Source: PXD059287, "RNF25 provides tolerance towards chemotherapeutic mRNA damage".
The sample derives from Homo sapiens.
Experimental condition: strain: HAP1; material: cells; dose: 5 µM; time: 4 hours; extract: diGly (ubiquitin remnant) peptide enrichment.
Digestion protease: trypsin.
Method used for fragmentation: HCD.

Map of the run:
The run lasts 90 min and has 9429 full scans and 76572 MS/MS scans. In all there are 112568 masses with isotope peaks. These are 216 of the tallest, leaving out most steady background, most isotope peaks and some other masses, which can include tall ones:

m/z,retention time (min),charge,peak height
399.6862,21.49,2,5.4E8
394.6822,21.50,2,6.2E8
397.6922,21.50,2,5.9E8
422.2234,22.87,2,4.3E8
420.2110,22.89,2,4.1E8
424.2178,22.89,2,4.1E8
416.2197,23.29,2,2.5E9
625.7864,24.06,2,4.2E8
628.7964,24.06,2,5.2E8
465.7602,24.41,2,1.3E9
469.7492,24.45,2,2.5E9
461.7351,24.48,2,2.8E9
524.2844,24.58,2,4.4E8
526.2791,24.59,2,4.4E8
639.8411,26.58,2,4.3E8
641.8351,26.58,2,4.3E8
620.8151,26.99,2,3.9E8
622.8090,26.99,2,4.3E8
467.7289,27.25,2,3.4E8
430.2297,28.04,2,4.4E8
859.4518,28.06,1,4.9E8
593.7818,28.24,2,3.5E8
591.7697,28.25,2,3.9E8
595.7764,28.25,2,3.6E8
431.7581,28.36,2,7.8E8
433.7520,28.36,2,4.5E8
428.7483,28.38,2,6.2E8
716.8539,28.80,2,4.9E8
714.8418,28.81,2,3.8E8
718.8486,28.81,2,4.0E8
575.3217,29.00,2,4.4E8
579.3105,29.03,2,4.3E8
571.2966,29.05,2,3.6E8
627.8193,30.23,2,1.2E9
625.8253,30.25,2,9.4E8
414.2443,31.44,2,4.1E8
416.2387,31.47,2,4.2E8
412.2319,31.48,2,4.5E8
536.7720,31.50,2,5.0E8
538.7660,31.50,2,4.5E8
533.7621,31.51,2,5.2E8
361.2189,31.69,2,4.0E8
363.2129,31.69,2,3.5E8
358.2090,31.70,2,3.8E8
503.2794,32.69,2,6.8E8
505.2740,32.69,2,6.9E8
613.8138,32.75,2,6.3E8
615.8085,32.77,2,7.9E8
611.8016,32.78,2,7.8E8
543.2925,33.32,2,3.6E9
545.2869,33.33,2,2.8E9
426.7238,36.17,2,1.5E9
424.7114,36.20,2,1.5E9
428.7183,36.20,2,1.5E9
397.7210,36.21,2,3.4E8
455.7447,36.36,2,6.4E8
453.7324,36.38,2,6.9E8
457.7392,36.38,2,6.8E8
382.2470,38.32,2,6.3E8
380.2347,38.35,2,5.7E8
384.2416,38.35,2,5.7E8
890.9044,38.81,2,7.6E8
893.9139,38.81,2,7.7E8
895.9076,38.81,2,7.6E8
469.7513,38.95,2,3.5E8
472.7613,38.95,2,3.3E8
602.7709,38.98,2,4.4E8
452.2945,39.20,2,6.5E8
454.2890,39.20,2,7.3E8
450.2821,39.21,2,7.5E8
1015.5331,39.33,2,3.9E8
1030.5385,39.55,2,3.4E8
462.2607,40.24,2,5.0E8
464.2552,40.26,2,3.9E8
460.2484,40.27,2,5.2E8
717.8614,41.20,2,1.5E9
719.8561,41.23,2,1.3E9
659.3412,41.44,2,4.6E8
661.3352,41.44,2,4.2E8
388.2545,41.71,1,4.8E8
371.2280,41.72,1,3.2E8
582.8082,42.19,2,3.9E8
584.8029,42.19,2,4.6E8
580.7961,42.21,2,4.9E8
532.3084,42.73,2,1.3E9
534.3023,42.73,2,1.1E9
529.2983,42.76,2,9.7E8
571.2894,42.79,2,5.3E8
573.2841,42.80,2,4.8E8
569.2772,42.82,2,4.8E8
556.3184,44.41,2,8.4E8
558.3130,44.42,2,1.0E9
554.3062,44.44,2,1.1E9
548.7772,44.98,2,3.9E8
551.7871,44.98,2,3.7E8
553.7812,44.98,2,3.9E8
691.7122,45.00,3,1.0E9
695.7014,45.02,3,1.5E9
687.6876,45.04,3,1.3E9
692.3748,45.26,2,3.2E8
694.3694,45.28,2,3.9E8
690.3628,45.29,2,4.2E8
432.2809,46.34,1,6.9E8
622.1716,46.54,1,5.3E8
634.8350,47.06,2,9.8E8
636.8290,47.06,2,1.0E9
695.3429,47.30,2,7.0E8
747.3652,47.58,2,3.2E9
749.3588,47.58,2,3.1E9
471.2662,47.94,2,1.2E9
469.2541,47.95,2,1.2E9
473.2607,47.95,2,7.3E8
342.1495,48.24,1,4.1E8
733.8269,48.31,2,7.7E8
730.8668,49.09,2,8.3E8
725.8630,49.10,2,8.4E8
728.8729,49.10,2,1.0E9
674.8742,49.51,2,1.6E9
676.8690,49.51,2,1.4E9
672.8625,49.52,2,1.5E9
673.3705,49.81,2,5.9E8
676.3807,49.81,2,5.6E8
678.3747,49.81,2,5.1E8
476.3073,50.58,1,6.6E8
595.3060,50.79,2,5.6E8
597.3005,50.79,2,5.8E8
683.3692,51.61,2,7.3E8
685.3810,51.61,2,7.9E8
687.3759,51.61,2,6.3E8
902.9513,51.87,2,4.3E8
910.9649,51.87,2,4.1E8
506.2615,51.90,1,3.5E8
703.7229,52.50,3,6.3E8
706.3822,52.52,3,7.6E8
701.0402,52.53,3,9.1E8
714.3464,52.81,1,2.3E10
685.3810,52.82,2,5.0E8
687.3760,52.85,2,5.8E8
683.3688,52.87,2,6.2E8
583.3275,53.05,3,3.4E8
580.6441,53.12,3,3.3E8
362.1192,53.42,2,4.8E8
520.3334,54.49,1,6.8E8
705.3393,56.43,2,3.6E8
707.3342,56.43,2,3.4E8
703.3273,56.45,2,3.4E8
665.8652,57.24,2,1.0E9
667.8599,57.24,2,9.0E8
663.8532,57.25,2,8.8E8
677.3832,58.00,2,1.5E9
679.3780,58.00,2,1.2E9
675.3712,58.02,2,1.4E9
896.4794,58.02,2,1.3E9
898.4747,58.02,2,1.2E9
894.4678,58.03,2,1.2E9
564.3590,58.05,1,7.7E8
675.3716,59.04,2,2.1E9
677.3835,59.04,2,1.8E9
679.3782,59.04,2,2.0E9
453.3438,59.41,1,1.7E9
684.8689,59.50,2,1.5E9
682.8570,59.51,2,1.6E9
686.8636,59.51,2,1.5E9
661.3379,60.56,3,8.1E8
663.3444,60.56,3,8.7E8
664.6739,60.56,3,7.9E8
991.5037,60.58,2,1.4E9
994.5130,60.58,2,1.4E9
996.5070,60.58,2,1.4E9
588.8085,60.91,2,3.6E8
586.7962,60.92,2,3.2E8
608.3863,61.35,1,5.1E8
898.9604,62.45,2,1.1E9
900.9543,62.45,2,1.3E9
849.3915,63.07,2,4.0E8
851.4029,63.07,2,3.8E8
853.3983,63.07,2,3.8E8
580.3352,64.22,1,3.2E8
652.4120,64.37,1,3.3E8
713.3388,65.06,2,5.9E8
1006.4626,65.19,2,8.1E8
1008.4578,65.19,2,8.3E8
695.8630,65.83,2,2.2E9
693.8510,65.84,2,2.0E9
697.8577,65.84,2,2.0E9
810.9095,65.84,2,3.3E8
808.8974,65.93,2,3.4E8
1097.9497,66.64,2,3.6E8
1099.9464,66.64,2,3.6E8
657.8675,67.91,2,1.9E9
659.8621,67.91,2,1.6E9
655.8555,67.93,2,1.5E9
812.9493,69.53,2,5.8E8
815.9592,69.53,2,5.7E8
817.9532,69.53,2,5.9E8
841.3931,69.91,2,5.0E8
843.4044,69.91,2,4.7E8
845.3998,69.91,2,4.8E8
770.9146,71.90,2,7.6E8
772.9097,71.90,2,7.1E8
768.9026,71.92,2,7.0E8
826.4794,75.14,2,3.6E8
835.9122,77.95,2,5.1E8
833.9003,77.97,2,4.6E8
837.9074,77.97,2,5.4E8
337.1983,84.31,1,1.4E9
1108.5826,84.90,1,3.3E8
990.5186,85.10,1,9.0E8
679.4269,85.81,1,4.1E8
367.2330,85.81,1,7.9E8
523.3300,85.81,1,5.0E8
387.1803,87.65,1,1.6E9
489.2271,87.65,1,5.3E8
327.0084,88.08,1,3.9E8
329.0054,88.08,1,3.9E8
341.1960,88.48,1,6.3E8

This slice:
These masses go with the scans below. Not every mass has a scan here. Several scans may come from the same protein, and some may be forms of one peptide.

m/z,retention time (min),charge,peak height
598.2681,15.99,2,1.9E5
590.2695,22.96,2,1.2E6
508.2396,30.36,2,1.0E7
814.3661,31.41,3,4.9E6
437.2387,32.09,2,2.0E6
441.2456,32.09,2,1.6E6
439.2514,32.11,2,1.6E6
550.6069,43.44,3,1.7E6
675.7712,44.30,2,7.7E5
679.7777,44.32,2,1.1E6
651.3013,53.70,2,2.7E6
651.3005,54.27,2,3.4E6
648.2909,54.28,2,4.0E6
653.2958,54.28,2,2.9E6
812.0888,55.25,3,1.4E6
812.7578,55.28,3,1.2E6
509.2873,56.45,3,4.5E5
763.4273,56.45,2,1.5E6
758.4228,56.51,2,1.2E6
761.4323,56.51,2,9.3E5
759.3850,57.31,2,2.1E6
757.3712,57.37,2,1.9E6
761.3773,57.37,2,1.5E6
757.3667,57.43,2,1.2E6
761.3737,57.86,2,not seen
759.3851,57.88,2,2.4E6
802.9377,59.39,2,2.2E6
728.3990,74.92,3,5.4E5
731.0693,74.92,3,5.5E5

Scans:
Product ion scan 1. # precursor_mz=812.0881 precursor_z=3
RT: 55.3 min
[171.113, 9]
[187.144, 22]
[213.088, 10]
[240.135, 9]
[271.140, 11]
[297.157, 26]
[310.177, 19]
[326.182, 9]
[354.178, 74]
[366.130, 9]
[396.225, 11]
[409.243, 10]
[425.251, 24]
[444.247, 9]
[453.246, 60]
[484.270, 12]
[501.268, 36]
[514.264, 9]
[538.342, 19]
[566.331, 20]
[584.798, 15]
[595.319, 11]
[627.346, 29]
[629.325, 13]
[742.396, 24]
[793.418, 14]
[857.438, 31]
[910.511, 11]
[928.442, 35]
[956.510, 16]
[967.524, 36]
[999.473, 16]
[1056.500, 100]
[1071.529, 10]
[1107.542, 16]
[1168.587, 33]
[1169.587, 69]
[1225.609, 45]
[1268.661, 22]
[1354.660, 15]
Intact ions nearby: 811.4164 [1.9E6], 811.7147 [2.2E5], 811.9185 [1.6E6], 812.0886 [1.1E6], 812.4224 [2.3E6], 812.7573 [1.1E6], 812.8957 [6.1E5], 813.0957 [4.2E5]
Ion assignments:
396.225	b3-NH3+
444.247	y4+
484.270	b9++
501.268	y5+
514.264	internal K[+114.0429]GDV
584.798	y11++
627.346	b5+
629.325	y6+
793.418	b7-H2O+
857.438	y8+
910.511	b8+
956.510	y9+
967.524	b9+
1071.529	y10+
1168.587	y11+
1225.609	y12+
1354.660	y13+
First choice: IK[+114.0429]GDVPSVGLEGPDVDLQGPEAK, very strong, 99%
From: Neuroblast differentiation-associated protein AHNAK (AHNAK, Q09666)

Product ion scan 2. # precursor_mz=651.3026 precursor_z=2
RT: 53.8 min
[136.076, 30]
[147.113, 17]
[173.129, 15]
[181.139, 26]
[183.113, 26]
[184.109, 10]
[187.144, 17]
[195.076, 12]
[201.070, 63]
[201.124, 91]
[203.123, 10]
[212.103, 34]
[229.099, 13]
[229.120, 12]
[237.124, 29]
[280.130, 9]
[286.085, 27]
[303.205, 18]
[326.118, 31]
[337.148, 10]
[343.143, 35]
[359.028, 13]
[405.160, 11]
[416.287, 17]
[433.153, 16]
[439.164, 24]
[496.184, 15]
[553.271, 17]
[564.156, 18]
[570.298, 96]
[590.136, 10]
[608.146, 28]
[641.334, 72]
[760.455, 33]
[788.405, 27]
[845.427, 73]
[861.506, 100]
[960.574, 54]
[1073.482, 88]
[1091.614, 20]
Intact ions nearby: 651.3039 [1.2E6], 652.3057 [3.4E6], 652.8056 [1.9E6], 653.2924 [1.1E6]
Ion assignments:
136.076	imm(Y)
181.139	y1+
201.124	a2+
229.120	b2+
286.085	internal C[+125.0477]G
433.153	internal C[+125.0477]GF
439.164	b3-H2O+
496.184	b4-H2O+
553.271	y4-NH3+
570.298	y4+
641.334	y5+
788.405	y6+
845.427	y7+
1073.482	y8+
First choice: EVC[+125.0477]GFAPYER[+6.0201], strong, 90%
From: Large ribosomal subunit protein eL36 (RPL36, Q9Y3U8)

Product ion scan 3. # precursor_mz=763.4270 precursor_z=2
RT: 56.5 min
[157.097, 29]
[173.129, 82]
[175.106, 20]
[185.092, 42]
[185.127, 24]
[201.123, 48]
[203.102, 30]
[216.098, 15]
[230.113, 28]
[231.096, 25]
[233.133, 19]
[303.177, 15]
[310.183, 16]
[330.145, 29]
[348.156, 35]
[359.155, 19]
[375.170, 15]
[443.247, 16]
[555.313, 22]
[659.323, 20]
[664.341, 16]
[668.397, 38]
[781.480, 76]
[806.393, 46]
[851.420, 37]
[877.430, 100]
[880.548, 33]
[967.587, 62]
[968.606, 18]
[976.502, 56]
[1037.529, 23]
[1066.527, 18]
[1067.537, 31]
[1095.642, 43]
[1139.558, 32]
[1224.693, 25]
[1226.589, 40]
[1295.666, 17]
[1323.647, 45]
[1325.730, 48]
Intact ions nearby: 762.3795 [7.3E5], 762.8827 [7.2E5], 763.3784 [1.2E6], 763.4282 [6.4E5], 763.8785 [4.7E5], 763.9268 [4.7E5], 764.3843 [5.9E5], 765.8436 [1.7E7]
Ion assignments:
173.129	a2+
185.127	y1+
201.123	b2+
359.155	internal TEQ
555.313	y4+
668.397	y5+
781.480	y6+
880.548	y7+
967.587	y8+
1095.642	y9+
1224.693	y10+
1325.730	y11+
First choice: TVTEQSVIIEQLR[+10.0083], very strong, 99%
From: Sodium channel and clathrin linker 1 (SCLT1, Q96NL6)

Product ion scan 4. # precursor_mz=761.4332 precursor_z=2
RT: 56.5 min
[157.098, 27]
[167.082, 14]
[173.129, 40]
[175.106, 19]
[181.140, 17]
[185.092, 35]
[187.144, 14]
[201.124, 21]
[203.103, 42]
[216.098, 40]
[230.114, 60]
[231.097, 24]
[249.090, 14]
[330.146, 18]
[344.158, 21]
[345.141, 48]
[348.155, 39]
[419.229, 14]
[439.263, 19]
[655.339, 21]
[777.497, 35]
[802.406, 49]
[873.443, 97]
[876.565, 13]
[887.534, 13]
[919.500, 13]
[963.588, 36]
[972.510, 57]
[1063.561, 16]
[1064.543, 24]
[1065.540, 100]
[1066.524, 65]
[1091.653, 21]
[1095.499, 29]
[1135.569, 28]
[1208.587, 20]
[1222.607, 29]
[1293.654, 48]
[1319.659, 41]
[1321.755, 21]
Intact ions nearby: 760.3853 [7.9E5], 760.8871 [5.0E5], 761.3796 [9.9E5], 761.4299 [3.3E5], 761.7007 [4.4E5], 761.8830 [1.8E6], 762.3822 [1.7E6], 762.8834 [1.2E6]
Compared with scan 3, the neutral mass is about 3.99 Da lighter. The peaks in common include scan 3's b2+. Shifted by that mass: that scan's y1+ to 181.140, y6+ to 777.497, y7+ to 876.565, y8+ to 963.588, y9+ to 1091.653.
Ion assignments:
173.129	a2+
181.140	y1+
201.124	b2+
777.497	y6+
876.565	y7+
963.588	y8+
1091.653	y9+
1321.755	y11+
First choice: TVTEQSVIIEQLR[+6.0201], very strong, 99%
From: Sodium channel and clathrin linker 1 (SCLT1, Q96NL6)

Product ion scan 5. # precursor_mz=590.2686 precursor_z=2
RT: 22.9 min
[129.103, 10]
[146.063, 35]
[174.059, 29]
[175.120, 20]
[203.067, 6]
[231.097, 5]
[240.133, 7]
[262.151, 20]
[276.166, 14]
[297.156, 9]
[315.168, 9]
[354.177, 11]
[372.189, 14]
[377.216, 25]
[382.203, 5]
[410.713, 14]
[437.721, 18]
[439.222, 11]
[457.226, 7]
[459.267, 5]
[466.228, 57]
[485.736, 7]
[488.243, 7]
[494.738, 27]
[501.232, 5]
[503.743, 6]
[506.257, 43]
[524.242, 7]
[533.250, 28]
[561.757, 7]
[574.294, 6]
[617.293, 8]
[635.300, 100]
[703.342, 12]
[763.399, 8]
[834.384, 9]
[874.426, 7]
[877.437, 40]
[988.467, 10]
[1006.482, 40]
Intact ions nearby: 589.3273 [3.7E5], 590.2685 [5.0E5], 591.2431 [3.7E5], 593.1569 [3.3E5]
Ion assignments:
146.063	a1+
174.059	b1+
175.120	y1+
231.097	internal ET
276.166	y2+
354.177	internal EK[+114.0429]-H2O
372.189	internal EK[+114.0429]
377.216	y3+
439.222	y6++
488.243	y4-H2O+
494.738	y7-H2O++
501.232	internal EK[+114.0429]E
503.743	y7++
506.257	y4+
617.293	y5-H2O+
635.300	y5+
877.437	y6+
988.467	y7-H2O+
1006.482	y7+
First choice: [+42.0106]-MEK[+114.0429]EETTR, very strong, 99%
From: Neuroblast differentiation-associated protein AHNAK (AHNAK, Q09666)

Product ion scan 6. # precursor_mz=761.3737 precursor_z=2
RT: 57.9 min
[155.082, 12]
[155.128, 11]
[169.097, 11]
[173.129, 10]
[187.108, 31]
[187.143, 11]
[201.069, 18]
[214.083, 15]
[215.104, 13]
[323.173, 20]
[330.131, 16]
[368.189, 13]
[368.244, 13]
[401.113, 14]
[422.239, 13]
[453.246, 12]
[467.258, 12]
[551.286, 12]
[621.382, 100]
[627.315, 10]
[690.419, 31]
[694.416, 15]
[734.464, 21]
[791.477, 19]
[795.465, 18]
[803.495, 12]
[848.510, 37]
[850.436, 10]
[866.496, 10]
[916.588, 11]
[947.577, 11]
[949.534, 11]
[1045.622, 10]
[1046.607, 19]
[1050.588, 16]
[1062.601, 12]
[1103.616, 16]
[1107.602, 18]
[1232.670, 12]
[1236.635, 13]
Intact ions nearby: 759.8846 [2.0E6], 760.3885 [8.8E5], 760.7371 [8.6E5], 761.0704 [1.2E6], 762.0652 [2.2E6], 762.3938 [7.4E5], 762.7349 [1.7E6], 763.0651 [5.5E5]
Ion assignments:
155.128	y1+
214.083	b3-H2O+
368.244	y3+
401.113	internal GC[+125.0477]D
621.382	y6+
734.464	y7+
848.510	y8+
947.577	y9+
1062.601	y10+
First choice: SSGC[+125.0477]DVNLPGVNVK[+8.0142], strong, 90%
From: Neuroblast differentiation-associated protein AHNAK (AHNAK, Q09666)

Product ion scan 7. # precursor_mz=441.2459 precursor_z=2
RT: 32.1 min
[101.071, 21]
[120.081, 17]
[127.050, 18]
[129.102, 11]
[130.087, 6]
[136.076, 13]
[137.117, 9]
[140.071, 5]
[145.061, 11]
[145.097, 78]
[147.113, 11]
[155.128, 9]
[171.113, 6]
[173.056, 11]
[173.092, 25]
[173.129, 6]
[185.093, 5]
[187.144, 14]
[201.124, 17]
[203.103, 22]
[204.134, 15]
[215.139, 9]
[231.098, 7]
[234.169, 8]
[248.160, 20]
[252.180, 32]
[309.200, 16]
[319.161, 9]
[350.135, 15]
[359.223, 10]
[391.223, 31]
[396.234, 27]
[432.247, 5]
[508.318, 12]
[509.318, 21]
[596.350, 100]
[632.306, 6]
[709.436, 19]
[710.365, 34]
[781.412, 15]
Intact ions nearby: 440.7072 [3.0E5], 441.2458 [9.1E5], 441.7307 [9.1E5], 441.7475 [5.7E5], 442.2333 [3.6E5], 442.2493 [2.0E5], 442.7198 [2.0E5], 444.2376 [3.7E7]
Ion assignments:
137.117	y1-H2O+
145.061	a2+
155.128	y1+
173.056	b2+
234.169	y2-H2O+
252.180	y2+
309.200	y3+
396.234	y4+
509.318	y5+
596.350	y6+
709.436	y7+
First choice: GDISISGPK[+8.0142], very strong, 99%
From: Neuroblast differentiation-associated protein AHNAK (AHNAK, Q09666)

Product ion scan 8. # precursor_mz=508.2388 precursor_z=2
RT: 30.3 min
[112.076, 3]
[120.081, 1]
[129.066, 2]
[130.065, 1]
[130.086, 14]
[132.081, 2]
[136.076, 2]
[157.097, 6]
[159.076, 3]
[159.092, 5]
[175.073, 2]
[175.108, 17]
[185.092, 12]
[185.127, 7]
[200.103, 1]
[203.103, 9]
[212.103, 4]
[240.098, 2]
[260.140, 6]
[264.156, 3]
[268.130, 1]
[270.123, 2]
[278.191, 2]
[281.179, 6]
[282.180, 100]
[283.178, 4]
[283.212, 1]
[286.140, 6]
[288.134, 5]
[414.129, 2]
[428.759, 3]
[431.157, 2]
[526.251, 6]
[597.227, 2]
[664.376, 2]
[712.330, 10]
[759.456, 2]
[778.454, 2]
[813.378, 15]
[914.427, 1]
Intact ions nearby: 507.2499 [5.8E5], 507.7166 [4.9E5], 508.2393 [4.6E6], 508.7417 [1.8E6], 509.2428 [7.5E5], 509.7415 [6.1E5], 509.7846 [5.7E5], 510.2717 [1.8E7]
Ion assignments:
159.092	imm(W)
175.108	a2+
185.092	b2-H2O+
185.127	y1+
203.103	b2+
260.140	internal TW-CO
270.123	internal TW-H2O
282.180	y2+
286.140	b3-H2O+
288.134	internal TW
431.157	internal WED
526.251	y4+
712.330	y5+
813.378	y6+
914.427	y7+
First choice: TTTWEDPR[+10.0083], very strong, 99%
From: E3 ubiquitin-protein ligase NEDD4-like (NEDD4L, Q96PU5) (or a close relative)

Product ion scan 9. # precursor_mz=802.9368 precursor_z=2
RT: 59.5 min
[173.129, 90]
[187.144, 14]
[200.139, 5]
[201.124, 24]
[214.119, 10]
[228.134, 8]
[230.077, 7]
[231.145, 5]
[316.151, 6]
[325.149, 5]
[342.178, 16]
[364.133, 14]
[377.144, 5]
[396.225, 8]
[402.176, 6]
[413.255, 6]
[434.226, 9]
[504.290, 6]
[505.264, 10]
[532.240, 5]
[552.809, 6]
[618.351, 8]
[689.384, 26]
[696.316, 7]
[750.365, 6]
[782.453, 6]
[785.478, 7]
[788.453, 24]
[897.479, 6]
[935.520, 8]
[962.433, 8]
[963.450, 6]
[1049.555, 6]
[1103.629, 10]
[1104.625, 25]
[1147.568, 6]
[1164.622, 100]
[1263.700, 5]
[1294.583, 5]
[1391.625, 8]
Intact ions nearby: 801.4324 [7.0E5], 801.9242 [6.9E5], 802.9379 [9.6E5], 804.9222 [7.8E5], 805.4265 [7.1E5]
Ion assignments:
214.119	b3+
228.134	internal LGG
316.151	internal DIS
325.149	b4-NH3+
342.178	b4+
396.225	internal QVPA
782.453	y8+
897.479	y9+
1049.555	y11-H2O+
1164.622	y12+
1263.700	y13+
First choice: GGVQVPAVDISSSLGGR[+6.0201], moderate, 75%; or none of these, very weak, 25%
From: Neuroblast differentiation-associated protein AHNAK (AHNAK, Q09666), if the peptide is right

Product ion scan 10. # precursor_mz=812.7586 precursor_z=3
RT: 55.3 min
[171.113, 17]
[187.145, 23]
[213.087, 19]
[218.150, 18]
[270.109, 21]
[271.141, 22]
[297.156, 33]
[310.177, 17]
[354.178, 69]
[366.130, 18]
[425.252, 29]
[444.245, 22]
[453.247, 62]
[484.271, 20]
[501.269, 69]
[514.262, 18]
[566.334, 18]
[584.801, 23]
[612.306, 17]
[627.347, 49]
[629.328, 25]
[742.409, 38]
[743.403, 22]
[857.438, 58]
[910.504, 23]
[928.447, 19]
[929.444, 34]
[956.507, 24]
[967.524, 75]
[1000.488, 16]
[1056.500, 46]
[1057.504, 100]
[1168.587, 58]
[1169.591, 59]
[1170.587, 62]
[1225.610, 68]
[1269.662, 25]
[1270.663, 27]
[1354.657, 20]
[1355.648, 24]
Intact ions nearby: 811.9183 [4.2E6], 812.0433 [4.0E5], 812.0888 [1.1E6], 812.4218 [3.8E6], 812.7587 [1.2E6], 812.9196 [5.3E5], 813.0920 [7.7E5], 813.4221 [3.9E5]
Ion assignments:
171.113	internal GL
213.087	internal PD
218.150	y2+
270.109	internal GPD
444.245	y4+
484.271	b9++
501.269	y5+
514.262	internal K[+114.0429]GDV
584.801	y11++
612.306	y6-NH3+
627.347	b5+
629.328	y6+
742.409	y7+
857.438	y8+
910.504	b8+
956.507	y9+
967.524	b9+
1168.587	y11+
1169.591	y11+ M+1
1170.587	y11+ M+2
1225.610	y12+
1354.657	y13+
First choice: IK[+114.0429]GDVPSVGLEGPDVDLQGPEAK via the M+2 peak, very strong, 99%
From: Neuroblast differentiation-associated protein AHNAK (AHNAK, Q09666)

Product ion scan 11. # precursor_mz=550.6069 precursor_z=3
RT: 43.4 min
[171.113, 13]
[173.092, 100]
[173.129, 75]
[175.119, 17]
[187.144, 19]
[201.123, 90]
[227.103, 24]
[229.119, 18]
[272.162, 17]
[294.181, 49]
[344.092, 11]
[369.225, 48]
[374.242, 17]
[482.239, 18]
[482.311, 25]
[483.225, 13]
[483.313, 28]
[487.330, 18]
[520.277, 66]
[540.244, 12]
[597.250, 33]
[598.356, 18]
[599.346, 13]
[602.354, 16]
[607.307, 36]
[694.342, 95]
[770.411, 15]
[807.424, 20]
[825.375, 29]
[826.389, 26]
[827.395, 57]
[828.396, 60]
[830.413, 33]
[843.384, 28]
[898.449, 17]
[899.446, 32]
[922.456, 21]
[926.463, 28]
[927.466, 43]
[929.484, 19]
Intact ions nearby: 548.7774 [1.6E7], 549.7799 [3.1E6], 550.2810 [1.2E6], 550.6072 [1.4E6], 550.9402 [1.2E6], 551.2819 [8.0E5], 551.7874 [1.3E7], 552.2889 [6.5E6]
Ion assignments:
294.181	y2+
482.239	b4-H2O+
520.277	y4+
607.307	y5+
694.342	y6+
807.424	y7+
825.375	b7-H2O+
843.384	b7+
922.456	y8+
First choice: EGAK[+114.0429]DIDISSPEFK, strong, 90%
From: Neuroblast differentiation-associated protein AHNAK (AHNAK, Q09666)

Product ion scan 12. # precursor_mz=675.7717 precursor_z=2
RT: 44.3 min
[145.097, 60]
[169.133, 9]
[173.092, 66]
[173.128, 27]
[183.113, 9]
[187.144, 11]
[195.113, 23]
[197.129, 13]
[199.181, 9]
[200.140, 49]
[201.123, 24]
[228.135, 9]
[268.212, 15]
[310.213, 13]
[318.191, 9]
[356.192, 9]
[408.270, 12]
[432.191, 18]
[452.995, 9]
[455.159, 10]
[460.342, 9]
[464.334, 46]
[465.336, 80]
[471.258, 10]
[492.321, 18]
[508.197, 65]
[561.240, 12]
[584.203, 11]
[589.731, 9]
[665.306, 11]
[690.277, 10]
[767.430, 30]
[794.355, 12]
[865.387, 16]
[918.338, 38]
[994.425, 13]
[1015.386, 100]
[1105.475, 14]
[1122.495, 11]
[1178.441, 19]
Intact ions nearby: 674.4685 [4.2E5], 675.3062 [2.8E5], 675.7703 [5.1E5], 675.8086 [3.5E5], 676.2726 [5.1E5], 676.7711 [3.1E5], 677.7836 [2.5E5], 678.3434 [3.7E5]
Ion assignments:
145.097	a2+
173.092	b2+
432.191	y3+
455.159	internal PC[+125.0477]E
508.197	y7++
561.240	y4+
584.203	internal PC[+125.0477]EE
589.731	y8++
690.277	y5+
918.338	y6+
1015.386	y7+
1178.441	y8+
First choice: TAYPC[+125.0477]EEC[+125.0477]GK, strong, 90%
From: Zinc finger protein 417 (ZNF417, Q8TAU3) (or a close relative)

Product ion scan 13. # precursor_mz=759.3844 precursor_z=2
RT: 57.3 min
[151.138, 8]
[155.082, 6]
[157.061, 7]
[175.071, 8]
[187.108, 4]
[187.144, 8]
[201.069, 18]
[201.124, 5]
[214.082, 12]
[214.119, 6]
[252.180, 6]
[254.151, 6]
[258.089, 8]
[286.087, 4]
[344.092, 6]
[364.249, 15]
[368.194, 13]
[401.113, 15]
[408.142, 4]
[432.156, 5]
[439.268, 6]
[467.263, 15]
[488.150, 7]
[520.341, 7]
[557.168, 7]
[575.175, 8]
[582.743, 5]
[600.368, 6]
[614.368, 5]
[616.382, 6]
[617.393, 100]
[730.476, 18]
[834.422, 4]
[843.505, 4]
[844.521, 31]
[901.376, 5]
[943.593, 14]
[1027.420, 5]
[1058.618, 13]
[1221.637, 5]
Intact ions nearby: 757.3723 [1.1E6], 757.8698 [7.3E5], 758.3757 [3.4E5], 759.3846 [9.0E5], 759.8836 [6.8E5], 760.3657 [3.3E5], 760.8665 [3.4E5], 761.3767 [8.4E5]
Compared with scan 6, the neutral mass is about 3.98 Da lighter. Moved by the same mass: that scan's y6+ to 617.393, y7+ to 730.476, y8+ to 844.521, y9+ to 943.593, y10+ to 1058.618.
Ion assignments:
151.138	y1+
155.082	internal PG
157.061	b2-H2O+
175.071	b2+
214.082	b3-H2O+
214.119	internal VN
254.151	internal PGV
286.087	internal GC[+125.0477]
344.092	internal C[+125.0477]D
364.249	y3+
368.194	internal PGVN
401.113	internal GC[+125.0477]D
467.263	internal PGVNV
520.341	y5+
557.168	b5-H2O+
575.175	b5+
600.368	y6-NH3+
617.393	y6+
730.476	y7+
844.521	y8+
901.376	b8+
943.593	y9+
1058.618	y10+
First choice: SSGC[+125.0477]DVNLPGVNVK[+4.0251], strong, 90%
From: Neuroblast differentiation-associated protein AHNAK (AHNAK, Q09666)

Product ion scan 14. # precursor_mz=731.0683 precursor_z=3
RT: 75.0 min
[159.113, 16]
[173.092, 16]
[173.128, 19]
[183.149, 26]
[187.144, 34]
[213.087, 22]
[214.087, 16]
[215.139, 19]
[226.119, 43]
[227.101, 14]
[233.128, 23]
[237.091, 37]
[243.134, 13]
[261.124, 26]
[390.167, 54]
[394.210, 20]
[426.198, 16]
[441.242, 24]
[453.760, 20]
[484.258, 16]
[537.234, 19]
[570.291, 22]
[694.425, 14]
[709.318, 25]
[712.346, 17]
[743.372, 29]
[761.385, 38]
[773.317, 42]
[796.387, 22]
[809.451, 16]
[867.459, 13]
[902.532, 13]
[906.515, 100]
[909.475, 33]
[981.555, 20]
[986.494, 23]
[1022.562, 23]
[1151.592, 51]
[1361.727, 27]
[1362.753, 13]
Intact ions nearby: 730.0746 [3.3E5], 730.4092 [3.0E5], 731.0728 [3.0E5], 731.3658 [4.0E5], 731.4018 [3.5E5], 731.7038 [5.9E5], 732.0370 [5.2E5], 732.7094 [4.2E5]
Ion assignments:
426.198	internal PDVN
441.242	internal NVNL
453.760	y8++
694.425	y6+
743.372	b8-H2O+
761.385	b8+
809.451	y7+
906.515	y8+
986.494	b10+
First choice: TPSFGISAPQVSIPDVNVNLK[+8.0142], strong, 90%
From: Neuroblast differentiation-associated protein AHNAK (AHNAK, Q09666)

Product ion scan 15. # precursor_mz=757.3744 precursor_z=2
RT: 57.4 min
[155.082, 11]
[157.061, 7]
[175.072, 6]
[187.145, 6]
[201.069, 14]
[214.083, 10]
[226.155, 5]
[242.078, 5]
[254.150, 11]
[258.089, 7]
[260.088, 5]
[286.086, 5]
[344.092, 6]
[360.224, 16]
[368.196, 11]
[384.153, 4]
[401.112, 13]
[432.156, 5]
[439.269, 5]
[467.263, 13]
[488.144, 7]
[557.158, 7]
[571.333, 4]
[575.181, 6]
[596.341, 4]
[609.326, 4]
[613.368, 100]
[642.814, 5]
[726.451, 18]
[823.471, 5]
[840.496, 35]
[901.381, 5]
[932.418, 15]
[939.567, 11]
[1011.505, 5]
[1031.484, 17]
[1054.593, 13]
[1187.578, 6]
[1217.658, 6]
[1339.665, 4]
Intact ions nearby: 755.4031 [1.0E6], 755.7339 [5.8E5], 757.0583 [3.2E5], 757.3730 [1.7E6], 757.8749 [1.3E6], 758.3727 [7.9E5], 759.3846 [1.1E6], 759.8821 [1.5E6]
Compared with scan 13, the neutral mass is about 4.02 Da lighter. The peaks in common include scan 13's b2+, b5+ and b8+. Moved by the same mass: that scan's y3+ to 360.224, y6+ to 613.368, y7+ to 726.451, y8+ to 840.496, y9+ to 939.567.
Ion assignments:
155.082	internal PG
157.061	b2-H2O+
175.072	b2+
214.083	b3-H2O+
254.150	internal PGV
258.089	internal GC[+125.0477]-CO
286.086	internal GC[+125.0477]
344.092	internal C[+125.0477]D
360.224	y3+
368.196	internal PGVN
401.112	internal GC[+125.0477]D
467.263	internal PGVNV
488.144	internal SGC[+125.0477]D
557.158	b5-H2O+
575.181	b5+
596.341	y6-NH3+
613.368	y6+
726.451	y7+
823.471	y8-NH3+
840.496	y8+
901.381	b8+
939.567	y9+
1054.593	y10+
1339.665	y12+
First choice: SSGC[+125.0477]DVNLPGVNVK, strong, 90%
From: Neuroblast differentiation-associated protein AHNAK (AHNAK, Q09666)

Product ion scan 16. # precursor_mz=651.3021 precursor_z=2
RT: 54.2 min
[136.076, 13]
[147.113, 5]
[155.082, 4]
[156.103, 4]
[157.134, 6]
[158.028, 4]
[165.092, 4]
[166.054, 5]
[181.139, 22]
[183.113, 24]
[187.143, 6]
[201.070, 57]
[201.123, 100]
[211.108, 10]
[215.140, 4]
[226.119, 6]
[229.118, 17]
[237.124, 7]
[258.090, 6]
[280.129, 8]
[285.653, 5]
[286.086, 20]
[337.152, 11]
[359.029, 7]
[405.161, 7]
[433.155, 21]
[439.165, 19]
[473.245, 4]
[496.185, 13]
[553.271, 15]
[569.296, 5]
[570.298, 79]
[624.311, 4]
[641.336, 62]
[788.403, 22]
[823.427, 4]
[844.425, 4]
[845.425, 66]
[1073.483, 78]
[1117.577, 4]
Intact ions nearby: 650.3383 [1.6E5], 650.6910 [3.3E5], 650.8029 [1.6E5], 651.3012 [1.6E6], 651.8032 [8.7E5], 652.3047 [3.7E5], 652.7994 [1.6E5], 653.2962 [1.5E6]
Same precursor as scan 2 and at about the same time. The peaks in common include that scan's b2+, y1+, y4+, y5+, y6+, y7+ and y8+.
Ion assignments:
136.076	imm(Y)
181.139	y1+
201.123	a2+
211.108	b2-H2O+
229.118	b2+
258.090	internal C[+125.0477]G-CO
286.086	internal C[+125.0477]G
433.155	internal C[+125.0477]GF
439.165	b3-H2O+
473.245	y3+
496.185	b4-H2O+
553.271	y4-NH3+
570.298	y4+
624.311	y5-NH3+
641.336	y5+
788.403	y6+
845.425	y7+
1073.483	y8+
First choice: EVC[+125.0477]GFAPYER[+6.0201], strong, 90%
From: Large ribosomal subunit protein eL36 (RPL36, Q9Y3U8)

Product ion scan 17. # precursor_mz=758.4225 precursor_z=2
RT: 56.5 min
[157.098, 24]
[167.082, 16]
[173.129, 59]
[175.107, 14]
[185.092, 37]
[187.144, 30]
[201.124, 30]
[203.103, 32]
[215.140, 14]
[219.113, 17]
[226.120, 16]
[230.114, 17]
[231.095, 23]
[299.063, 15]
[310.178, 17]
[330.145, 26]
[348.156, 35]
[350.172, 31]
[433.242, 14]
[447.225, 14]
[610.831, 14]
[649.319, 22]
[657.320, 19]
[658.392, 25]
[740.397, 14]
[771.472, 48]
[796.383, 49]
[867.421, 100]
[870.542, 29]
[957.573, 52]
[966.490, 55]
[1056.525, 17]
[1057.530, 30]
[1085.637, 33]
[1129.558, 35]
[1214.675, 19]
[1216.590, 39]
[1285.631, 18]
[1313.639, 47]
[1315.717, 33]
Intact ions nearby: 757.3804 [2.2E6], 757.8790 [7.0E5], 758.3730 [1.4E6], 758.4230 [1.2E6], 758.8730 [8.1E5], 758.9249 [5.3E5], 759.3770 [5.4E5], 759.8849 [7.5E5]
Relative to scan 4, this peptide measures about 6.02 Da lighter. The peaks in common include scan 4's b2+. Shifted by that mass: that scan's y6+ to 771.472, y7+ to 870.542, y8+ to 957.573, y9+ to 1085.637, y11+ to 1315.717.
Ion assignments:
173.129	a2+
201.124	b2+
658.392	y5+
771.472	y6+
870.542	y7+
957.573	y8+
1085.637	y9+
1214.675	y10+
1315.717	y11+
First choice: TVTEQSVIIEQLR, very strong, 99%
From: Sodium channel and clathrin linker 1 (SCLT1, Q96NL6)

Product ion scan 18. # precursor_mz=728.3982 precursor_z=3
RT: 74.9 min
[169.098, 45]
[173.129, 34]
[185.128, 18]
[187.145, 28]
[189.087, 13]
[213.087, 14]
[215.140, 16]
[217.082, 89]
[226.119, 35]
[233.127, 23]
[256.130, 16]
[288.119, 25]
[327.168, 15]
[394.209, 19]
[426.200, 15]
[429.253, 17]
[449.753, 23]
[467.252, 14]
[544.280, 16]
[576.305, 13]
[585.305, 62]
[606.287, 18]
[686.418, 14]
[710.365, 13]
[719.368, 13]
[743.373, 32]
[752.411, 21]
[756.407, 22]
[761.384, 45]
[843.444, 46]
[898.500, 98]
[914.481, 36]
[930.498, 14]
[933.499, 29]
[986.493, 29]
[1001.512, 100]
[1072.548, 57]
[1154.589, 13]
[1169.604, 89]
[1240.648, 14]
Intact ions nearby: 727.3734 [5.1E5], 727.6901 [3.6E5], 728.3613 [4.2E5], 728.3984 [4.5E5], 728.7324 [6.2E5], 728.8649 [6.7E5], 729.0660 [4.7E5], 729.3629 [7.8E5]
Relative to scan 14, this peptide measures about 8.01 Da lighter. The peaks in common include scan 14's b8+ and b10+. Moved by the same mass, divided by the ion's charge: that scan's y6+ to 686.418, y8+ to 898.500, y8++ to 449.753.
Ion assignments:
256.130	internal SAP
426.200	internal PDVN
449.753	y8++
585.305	b6-H2O+
686.418	y6+
743.373	b8-H2O+
761.384	b8+
898.500	y8+
986.493	b10+
1154.589	b12-H2O+
First choice: TPSFGISAPQVSIPDVNVNLK, weak, 60%; or none of these, weak, 40%
From: Neuroblast differentiation-associated protein AHNAK (AHNAK, Q09666), if the peptide is right

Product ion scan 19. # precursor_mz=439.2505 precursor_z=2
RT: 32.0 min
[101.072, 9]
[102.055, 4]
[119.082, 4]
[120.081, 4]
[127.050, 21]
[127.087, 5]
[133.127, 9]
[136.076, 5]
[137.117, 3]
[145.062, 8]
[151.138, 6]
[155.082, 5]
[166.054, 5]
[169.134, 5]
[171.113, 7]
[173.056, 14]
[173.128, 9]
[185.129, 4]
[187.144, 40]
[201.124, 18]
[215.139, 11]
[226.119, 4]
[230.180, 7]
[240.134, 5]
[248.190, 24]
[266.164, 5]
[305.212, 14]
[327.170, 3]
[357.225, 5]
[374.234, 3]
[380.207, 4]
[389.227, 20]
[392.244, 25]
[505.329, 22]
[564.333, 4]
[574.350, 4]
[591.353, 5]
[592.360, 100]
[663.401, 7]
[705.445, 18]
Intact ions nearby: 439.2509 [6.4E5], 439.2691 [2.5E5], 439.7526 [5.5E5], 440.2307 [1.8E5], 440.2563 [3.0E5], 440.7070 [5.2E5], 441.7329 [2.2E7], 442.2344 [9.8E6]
Compared with scan 7, this peptide measures about 3.99 Da lighter. Shared peaks include scan 7's b2+. Shifted by that mass: scan 7's y1+ to 151.138, y2+ to 248.190, y3+ to 305.212, y4+ to 392.244, y5+ to 505.329.
Ion assignments:
127.087	internal GP-CO
133.127	y1-H2O+
145.062	a2+
151.138	y1+
155.082	internal GP
173.056	b2+
173.128	internal IS-CO
201.124	internal IS
230.180	y2-H2O+
248.190	y2+
305.212	y3+
374.234	y4-H2O+
392.244	y4+
505.329	y5+
574.350	y6-H2O+
592.360	y6+
705.445	y7+
First choice: GDISISGPK[+4.0251], very strong, 99%
From: Neuroblast differentiation-associated protein AHNAK (AHNAK, Q09666)

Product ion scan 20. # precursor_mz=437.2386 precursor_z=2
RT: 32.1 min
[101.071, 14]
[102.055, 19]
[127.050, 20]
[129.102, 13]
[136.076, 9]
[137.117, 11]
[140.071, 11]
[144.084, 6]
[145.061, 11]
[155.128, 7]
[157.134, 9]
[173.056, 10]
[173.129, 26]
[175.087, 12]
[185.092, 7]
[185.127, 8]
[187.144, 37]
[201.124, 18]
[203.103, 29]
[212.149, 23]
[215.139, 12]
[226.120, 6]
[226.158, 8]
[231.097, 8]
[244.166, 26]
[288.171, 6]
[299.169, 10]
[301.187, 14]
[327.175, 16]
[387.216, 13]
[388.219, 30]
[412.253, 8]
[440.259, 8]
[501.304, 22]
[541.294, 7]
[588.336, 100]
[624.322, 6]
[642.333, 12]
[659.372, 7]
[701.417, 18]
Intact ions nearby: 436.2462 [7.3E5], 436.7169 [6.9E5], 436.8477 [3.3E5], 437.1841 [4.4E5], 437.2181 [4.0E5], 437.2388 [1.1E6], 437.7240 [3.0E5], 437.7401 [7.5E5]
Relative to scan 19, this peptide measures about 4.02 Da lighter. The peaks in common include scan 19's b2+. Moved by the same mass: scan 19's y2+ to 244.166, y3+ to 301.187, y4+ to 388.219, y5+ to 501.304, y6+ to 588.336.
Ion assignments:
129.102	y1-H2O+
145.061	a2+
173.056	b2+
244.166	y2+
301.187	y3+
388.219	y4+
501.304	y5+
588.336	y6+
701.417	y7+
First choice: GDISISGPK, very strong, 99%
From: Neuroblast differentiation-associated protein AHNAK (AHNAK, Q09666)

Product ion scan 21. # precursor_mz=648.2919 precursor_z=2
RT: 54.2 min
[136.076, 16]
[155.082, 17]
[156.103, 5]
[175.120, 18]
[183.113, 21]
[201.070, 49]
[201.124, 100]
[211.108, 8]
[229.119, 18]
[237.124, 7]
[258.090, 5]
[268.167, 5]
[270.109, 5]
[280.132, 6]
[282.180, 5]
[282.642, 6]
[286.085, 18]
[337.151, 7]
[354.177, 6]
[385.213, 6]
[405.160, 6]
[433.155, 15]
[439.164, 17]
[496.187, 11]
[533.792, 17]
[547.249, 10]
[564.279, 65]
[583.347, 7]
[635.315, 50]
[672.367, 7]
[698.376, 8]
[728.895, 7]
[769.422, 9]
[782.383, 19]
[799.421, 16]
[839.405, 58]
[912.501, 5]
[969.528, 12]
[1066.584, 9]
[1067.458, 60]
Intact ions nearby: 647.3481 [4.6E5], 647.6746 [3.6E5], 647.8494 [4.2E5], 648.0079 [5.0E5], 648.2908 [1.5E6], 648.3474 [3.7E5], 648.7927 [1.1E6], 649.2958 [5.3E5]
Against scan 16, the neutral mass is about 6.02 Da lighter. The peaks in common include scan 16's b2+. Shifted by that mass: that scan's y1+ to 175.120, y4+ to 564.279, y5+ to 635.315, y6+ to 782.383, y7+ to 839.405.
Ion assignments:
136.076	imm(Y)
175.120	y1+
201.124	a2+
211.108	b2-H2O+
229.119	b2+
258.090	internal C[+125.0477]G-CO
286.085	internal C[+125.0477]G
433.155	internal C[+125.0477]GF
439.164	b3-H2O+
496.187	b4-H2O+
547.249	y4-NH3+
564.279	y4+
635.315	y5+
782.383	y6+
839.405	y7+
1067.458	y8+
First choice: EVC[+125.0477]GFAPYER, strong, 90%
From: Large ribosomal subunit protein eL36 (RPL36, Q9Y3U8)

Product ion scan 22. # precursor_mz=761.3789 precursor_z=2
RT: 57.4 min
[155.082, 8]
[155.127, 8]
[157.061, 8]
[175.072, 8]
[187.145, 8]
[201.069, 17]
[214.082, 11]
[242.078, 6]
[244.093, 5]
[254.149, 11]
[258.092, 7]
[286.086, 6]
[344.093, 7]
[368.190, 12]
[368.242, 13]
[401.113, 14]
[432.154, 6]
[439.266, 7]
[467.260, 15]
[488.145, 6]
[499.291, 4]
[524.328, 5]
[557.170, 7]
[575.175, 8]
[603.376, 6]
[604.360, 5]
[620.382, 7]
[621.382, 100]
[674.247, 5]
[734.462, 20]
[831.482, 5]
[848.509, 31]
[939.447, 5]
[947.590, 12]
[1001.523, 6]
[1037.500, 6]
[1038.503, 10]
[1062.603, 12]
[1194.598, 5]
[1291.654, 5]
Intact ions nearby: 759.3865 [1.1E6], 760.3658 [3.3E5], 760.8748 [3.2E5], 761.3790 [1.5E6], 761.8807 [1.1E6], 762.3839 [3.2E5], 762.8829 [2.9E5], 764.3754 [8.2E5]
The same precursor as scan 6 and at about the same time. The peaks in common include that scan's y1+, y3+, y6+, y7+, y8+ and y10+.
Ion assignments:
155.082	internal PG
155.127	y1+
157.061	b2-H2O+
175.072	b2+
214.082	b3-H2O+
254.149	internal PGV
258.092	internal GC[+125.0477]-CO
286.086	internal GC[+125.0477]
344.093	internal C[+125.0477]D
368.242	y3+
401.113	internal GC[+125.0477]D
467.260	internal PGVNV
488.145	internal SGC[+125.0477]D
524.328	y5+
557.170	b5-H2O+
575.175	b5+
604.360	y6-NH3+
621.382	y6+
674.247	b6+
734.462	y7+
831.482	y8-NH3+
848.509	y8+
1062.603	y10+
First choice: SSGC[+125.0477]DVNLPGVNVK[+8.0142], strong, 90%
From: Neuroblast differentiation-associated protein AHNAK (AHNAK, Q09666)

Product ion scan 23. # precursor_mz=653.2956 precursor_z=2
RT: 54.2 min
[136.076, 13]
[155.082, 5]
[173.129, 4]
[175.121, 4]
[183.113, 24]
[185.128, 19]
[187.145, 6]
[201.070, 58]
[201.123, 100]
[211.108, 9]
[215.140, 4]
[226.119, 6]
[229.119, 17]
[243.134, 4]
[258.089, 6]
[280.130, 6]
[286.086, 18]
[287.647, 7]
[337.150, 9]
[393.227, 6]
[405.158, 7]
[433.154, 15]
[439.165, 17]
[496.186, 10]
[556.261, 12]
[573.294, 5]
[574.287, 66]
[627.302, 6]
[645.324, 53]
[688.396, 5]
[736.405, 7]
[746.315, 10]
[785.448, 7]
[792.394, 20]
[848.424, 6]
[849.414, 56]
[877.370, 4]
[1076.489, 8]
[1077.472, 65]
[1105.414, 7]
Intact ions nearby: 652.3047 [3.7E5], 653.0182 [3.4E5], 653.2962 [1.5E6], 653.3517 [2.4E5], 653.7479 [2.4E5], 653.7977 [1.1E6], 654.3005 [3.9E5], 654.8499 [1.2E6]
Relative to scan 21, the neutral mass is about 10.01 Da heavier. The peaks in common include scan 21's b2+. Moved by the same mass: that scan's y1+ to 185.128, y4+ to 574.287, y5+ to 645.324, y6+ to 792.394, y7+ to 849.414.
Ion assignments:
136.076	imm(Y)
185.128	y1+
201.123	a2+
211.108	b2-H2O+
229.119	b2+
258.089	internal C[+125.0477]G-CO
286.086	internal C[+125.0477]G
433.154	internal C[+125.0477]GF
439.165	b3-H2O+
496.186	b4-H2O+
574.287	y4+
645.324	y5+
792.394	y6+
849.414	y7+
1077.472	y8+
First choice: EVC[+125.0477]GFAPYER[+10.0083], strong, 90%
From: Large ribosomal subunit protein eL36 (RPL36, Q9Y3U8)

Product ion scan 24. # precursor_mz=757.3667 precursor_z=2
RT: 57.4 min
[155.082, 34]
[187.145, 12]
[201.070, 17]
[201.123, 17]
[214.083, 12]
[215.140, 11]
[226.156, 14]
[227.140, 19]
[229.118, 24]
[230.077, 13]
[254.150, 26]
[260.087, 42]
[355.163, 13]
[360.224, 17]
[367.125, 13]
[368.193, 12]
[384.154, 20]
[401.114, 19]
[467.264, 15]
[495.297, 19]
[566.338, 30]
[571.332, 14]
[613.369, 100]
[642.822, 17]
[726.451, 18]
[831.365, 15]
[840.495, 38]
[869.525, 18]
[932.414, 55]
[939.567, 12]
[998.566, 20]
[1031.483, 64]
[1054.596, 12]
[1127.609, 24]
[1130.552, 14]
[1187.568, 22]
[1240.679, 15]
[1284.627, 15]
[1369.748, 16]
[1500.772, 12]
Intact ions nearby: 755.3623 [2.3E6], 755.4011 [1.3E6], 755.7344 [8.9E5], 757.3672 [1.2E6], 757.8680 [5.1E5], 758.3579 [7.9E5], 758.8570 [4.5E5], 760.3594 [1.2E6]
The same precursor as scan 15 and at about the same time. Shared peaks include scan 15's y3+, y6+, y7+, y8+, y9+ and y10+.
Ion assignments:
214.083	b3-H2O+
254.150	internal PGV
360.224	y3+
368.193	internal PGVN
401.114	internal GC[+125.0477]D
467.264	internal PGVNV
613.369	y6+
726.451	y7+
840.495	y8+
939.567	y9+
1054.596	y10+
First choice: SSGC[+125.0477]DVNLPGVNVK, strong, 90%
From: Neuroblast differentiation-associated protein AHNAK (AHNAK, Q09666)

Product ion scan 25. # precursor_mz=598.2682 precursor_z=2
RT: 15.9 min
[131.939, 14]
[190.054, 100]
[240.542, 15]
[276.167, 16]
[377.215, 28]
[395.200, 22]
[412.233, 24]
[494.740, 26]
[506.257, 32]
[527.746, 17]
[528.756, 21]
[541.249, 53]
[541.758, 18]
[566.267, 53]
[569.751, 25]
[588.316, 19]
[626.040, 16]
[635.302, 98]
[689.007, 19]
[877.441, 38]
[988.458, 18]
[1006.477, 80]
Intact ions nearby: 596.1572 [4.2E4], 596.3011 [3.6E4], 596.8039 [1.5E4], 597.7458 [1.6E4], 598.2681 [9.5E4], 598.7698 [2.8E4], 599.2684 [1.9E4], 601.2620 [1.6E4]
Relative to scan 5, this peptide measures about 16.00 Da heavier. Recurring here: scan 5's y2+, y3+, y4+, y5+, y6+ and y7+. Shifted by that mass: scan 5's b1+ to 190.054.
Ion assignments:
190.054	b1+
276.167	y2+
377.215	y3+
494.740	y7-H2O++
506.257	y4+
566.267	precursor-CH4SO++
635.302	y5+
877.441	y6+
1006.477	y7+
First choice: [+42.0106]-M[+15.9949]EK[+114.0429]EETTR, very strong, 99%
From: Neuroblast differentiation-associated protein AHNAK (AHNAK, Q09666)

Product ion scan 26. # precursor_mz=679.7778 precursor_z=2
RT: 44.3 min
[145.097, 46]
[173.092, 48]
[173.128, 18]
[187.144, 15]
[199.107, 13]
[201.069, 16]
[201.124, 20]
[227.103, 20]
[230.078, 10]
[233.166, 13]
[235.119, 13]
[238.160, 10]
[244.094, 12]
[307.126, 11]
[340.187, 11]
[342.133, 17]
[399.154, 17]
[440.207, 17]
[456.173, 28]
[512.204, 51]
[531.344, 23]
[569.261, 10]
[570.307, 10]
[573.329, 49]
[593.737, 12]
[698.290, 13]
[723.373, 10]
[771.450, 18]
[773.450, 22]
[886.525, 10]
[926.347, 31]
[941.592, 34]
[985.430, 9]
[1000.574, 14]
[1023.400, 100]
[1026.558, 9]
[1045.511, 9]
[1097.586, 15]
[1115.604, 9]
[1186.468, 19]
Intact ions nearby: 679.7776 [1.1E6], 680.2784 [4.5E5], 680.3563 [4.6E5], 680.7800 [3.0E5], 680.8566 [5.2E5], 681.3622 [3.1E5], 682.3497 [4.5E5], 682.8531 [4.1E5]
Relative to scan 12, this peptide measures about 8.01 Da heavier. Shared peaks include that scan's b2+. Moved by the same mass, divided by the ion's charge: scan 12's y3+ to 440.207, y5+ to 698.290, y6+ to 926.347, y7+ to 1023.400, y7++ to 512.204.
Ion assignments:
145.097	a2+
173.092	b2+
440.207	y3+
512.204	y7++
593.737	y8++
698.290	y5+
926.347	y6+
1023.400	y7+
1186.468	y8+
First choice: TAYPC[+125.0477]EEC[+125.0477]GK[+8.0142], moderate, 80%; or none of these, very weak, 20%
From: Zinc finger protein 417 (ZNF417, Q8TAU3) (or a close relative), if the peptide is right

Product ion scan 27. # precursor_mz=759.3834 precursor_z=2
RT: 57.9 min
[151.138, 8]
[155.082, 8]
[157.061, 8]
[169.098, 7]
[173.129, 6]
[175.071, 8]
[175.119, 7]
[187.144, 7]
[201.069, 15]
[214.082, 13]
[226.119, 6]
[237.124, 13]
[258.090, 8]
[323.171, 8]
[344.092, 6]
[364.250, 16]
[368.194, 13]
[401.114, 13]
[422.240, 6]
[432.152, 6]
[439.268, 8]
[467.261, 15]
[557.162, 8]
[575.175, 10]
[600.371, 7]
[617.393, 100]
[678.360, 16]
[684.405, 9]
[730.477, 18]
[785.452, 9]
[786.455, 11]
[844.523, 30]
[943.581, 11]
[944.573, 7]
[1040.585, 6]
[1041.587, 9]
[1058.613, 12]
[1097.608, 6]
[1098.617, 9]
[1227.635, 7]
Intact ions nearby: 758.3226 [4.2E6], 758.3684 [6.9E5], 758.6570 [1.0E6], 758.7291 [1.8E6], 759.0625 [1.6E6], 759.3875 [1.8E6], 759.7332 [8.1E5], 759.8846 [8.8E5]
The same precursor as scan 13. Shared peaks include that scan's b5+, y1+, y3+, y6+, y7+, y8+, y9+ and y10+.
Ion assignments:
151.138	y1+
155.082	internal PG
157.061	b2-H2O+
175.071	b2+
214.082	b3-H2O+
344.092	internal C[+125.0477]D
364.250	y3+
368.194	internal PGVN
401.114	internal GC[+125.0477]D
467.261	internal PGVNV
557.162	b5-H2O+
575.175	b5+
600.371	y6-NH3+
617.393	y6+
730.477	y7+
844.523	y8+
943.581	y9+
1041.587	y10-NH3+
1058.613	y10+
First choice: SSGC[+125.0477]DVNLPGVNVK[+4.0251], strong, 90%
From: Neuroblast differentiation-associated protein AHNAK (AHNAK, Q09666)

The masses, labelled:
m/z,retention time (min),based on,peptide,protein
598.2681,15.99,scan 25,[+42.0106]-M[+15.9949]EK[+114.0429]EETTR,AHNAK
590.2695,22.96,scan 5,[+42.0106]-MEK[+114.0429]EETTR,AHNAK
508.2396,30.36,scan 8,TTTWEDPR[+10.0083],NEDD4L (or a close relative)
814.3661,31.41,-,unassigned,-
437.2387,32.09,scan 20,GDISISGPK,AHNAK
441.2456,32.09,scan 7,GDISISGPK[+8.0142],AHNAK
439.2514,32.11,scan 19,GDISISGPK[+4.0251],AHNAK
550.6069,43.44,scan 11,EGAK[+114.0429]DIDISSPEFK,AHNAK
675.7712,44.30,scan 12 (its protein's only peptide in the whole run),TAYPC[+125.0477]EEC[+125.0477]GK,ZNF417 (or a close relative) (rests on one peptide)
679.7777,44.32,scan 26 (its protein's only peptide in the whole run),TAYPC[+125.0477]EEC[+125.0477]GK[+8.0142] (uncertain),"ZNF417 (or a close relative), if the peptide is right (rests on one peptide)"
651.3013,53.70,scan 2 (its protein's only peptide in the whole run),EVC[+125.0477]GFAPYER[+6.0201],RPL36 (rests on one peptide)
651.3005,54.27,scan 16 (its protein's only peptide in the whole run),EVC[+125.0477]GFAPYER[+6.0201],RPL36 (rests on one peptide)
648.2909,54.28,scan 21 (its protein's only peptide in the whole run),EVC[+125.0477]GFAPYER,RPL36 (rests on one peptide)
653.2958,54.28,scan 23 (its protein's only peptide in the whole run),EVC[+125.0477]GFAPYER[+10.0083],RPL36 (rests on one peptide)
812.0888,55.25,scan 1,IK[+114.0429]GDVPSVGLEGPDVDLQGPEAK,AHNAK
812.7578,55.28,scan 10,IK[+114.0429]GDVPSVGLEGPDVDLQGPEAK via the M+2 peak,AHNAK
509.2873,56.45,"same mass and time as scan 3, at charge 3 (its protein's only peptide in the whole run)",TVTEQSVIIEQLR[+10.0083],SCLT1 (rests on one peptide)
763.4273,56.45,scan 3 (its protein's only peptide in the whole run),TVTEQSVIIEQLR[+10.0083],SCLT1 (rests on one peptide)
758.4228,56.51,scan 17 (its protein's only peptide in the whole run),TVTEQSVIIEQLR,SCLT1 (rests on one peptide)
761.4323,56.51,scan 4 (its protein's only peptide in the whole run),TVTEQSVIIEQLR[+6.0201],SCLT1 (rests on one peptide)
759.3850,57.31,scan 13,SSGC[+125.0477]DVNLPGVNVK[+4.0251],AHNAK
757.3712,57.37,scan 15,SSGC[+125.0477]DVNLPGVNVK,AHNAK
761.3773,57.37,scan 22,SSGC[+125.0477]DVNLPGVNVK[+8.0142],AHNAK
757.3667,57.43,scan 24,SSGC[+125.0477]DVNLPGVNVK,AHNAK
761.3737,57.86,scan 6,SSGC[+125.0477]DVNLPGVNVK[+8.0142],AHNAK
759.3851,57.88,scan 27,SSGC[+125.0477]DVNLPGVNVK[+4.0251],AHNAK
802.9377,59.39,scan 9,GGVQVPAVDISSSLGGR[+6.0201] (uncertain),"AHNAK, if the peptide is right"
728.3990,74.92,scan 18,TPSFGISAPQVSIPDVNVNLK (uncertain),"AHNAK, if the peptide is right"
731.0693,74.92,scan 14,TPSFGISAPQVSIPDVNVNLK[+8.0142],AHNAK

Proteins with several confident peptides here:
- Scans 1, 5, 6, 7, 10, 11, 13, 14, 15, 19, 20, 22, 24, 25 and 27: 6 peptides of Neuroblast differentiation-associated protein AHNAK (AHNAK, Q09666). These scans cover residues 1-8, 168-181, 655-663, 5184-5204, 5208-5230 and 5499-5512 of its 5890 residues. Scans 9 and 18 may belong here too.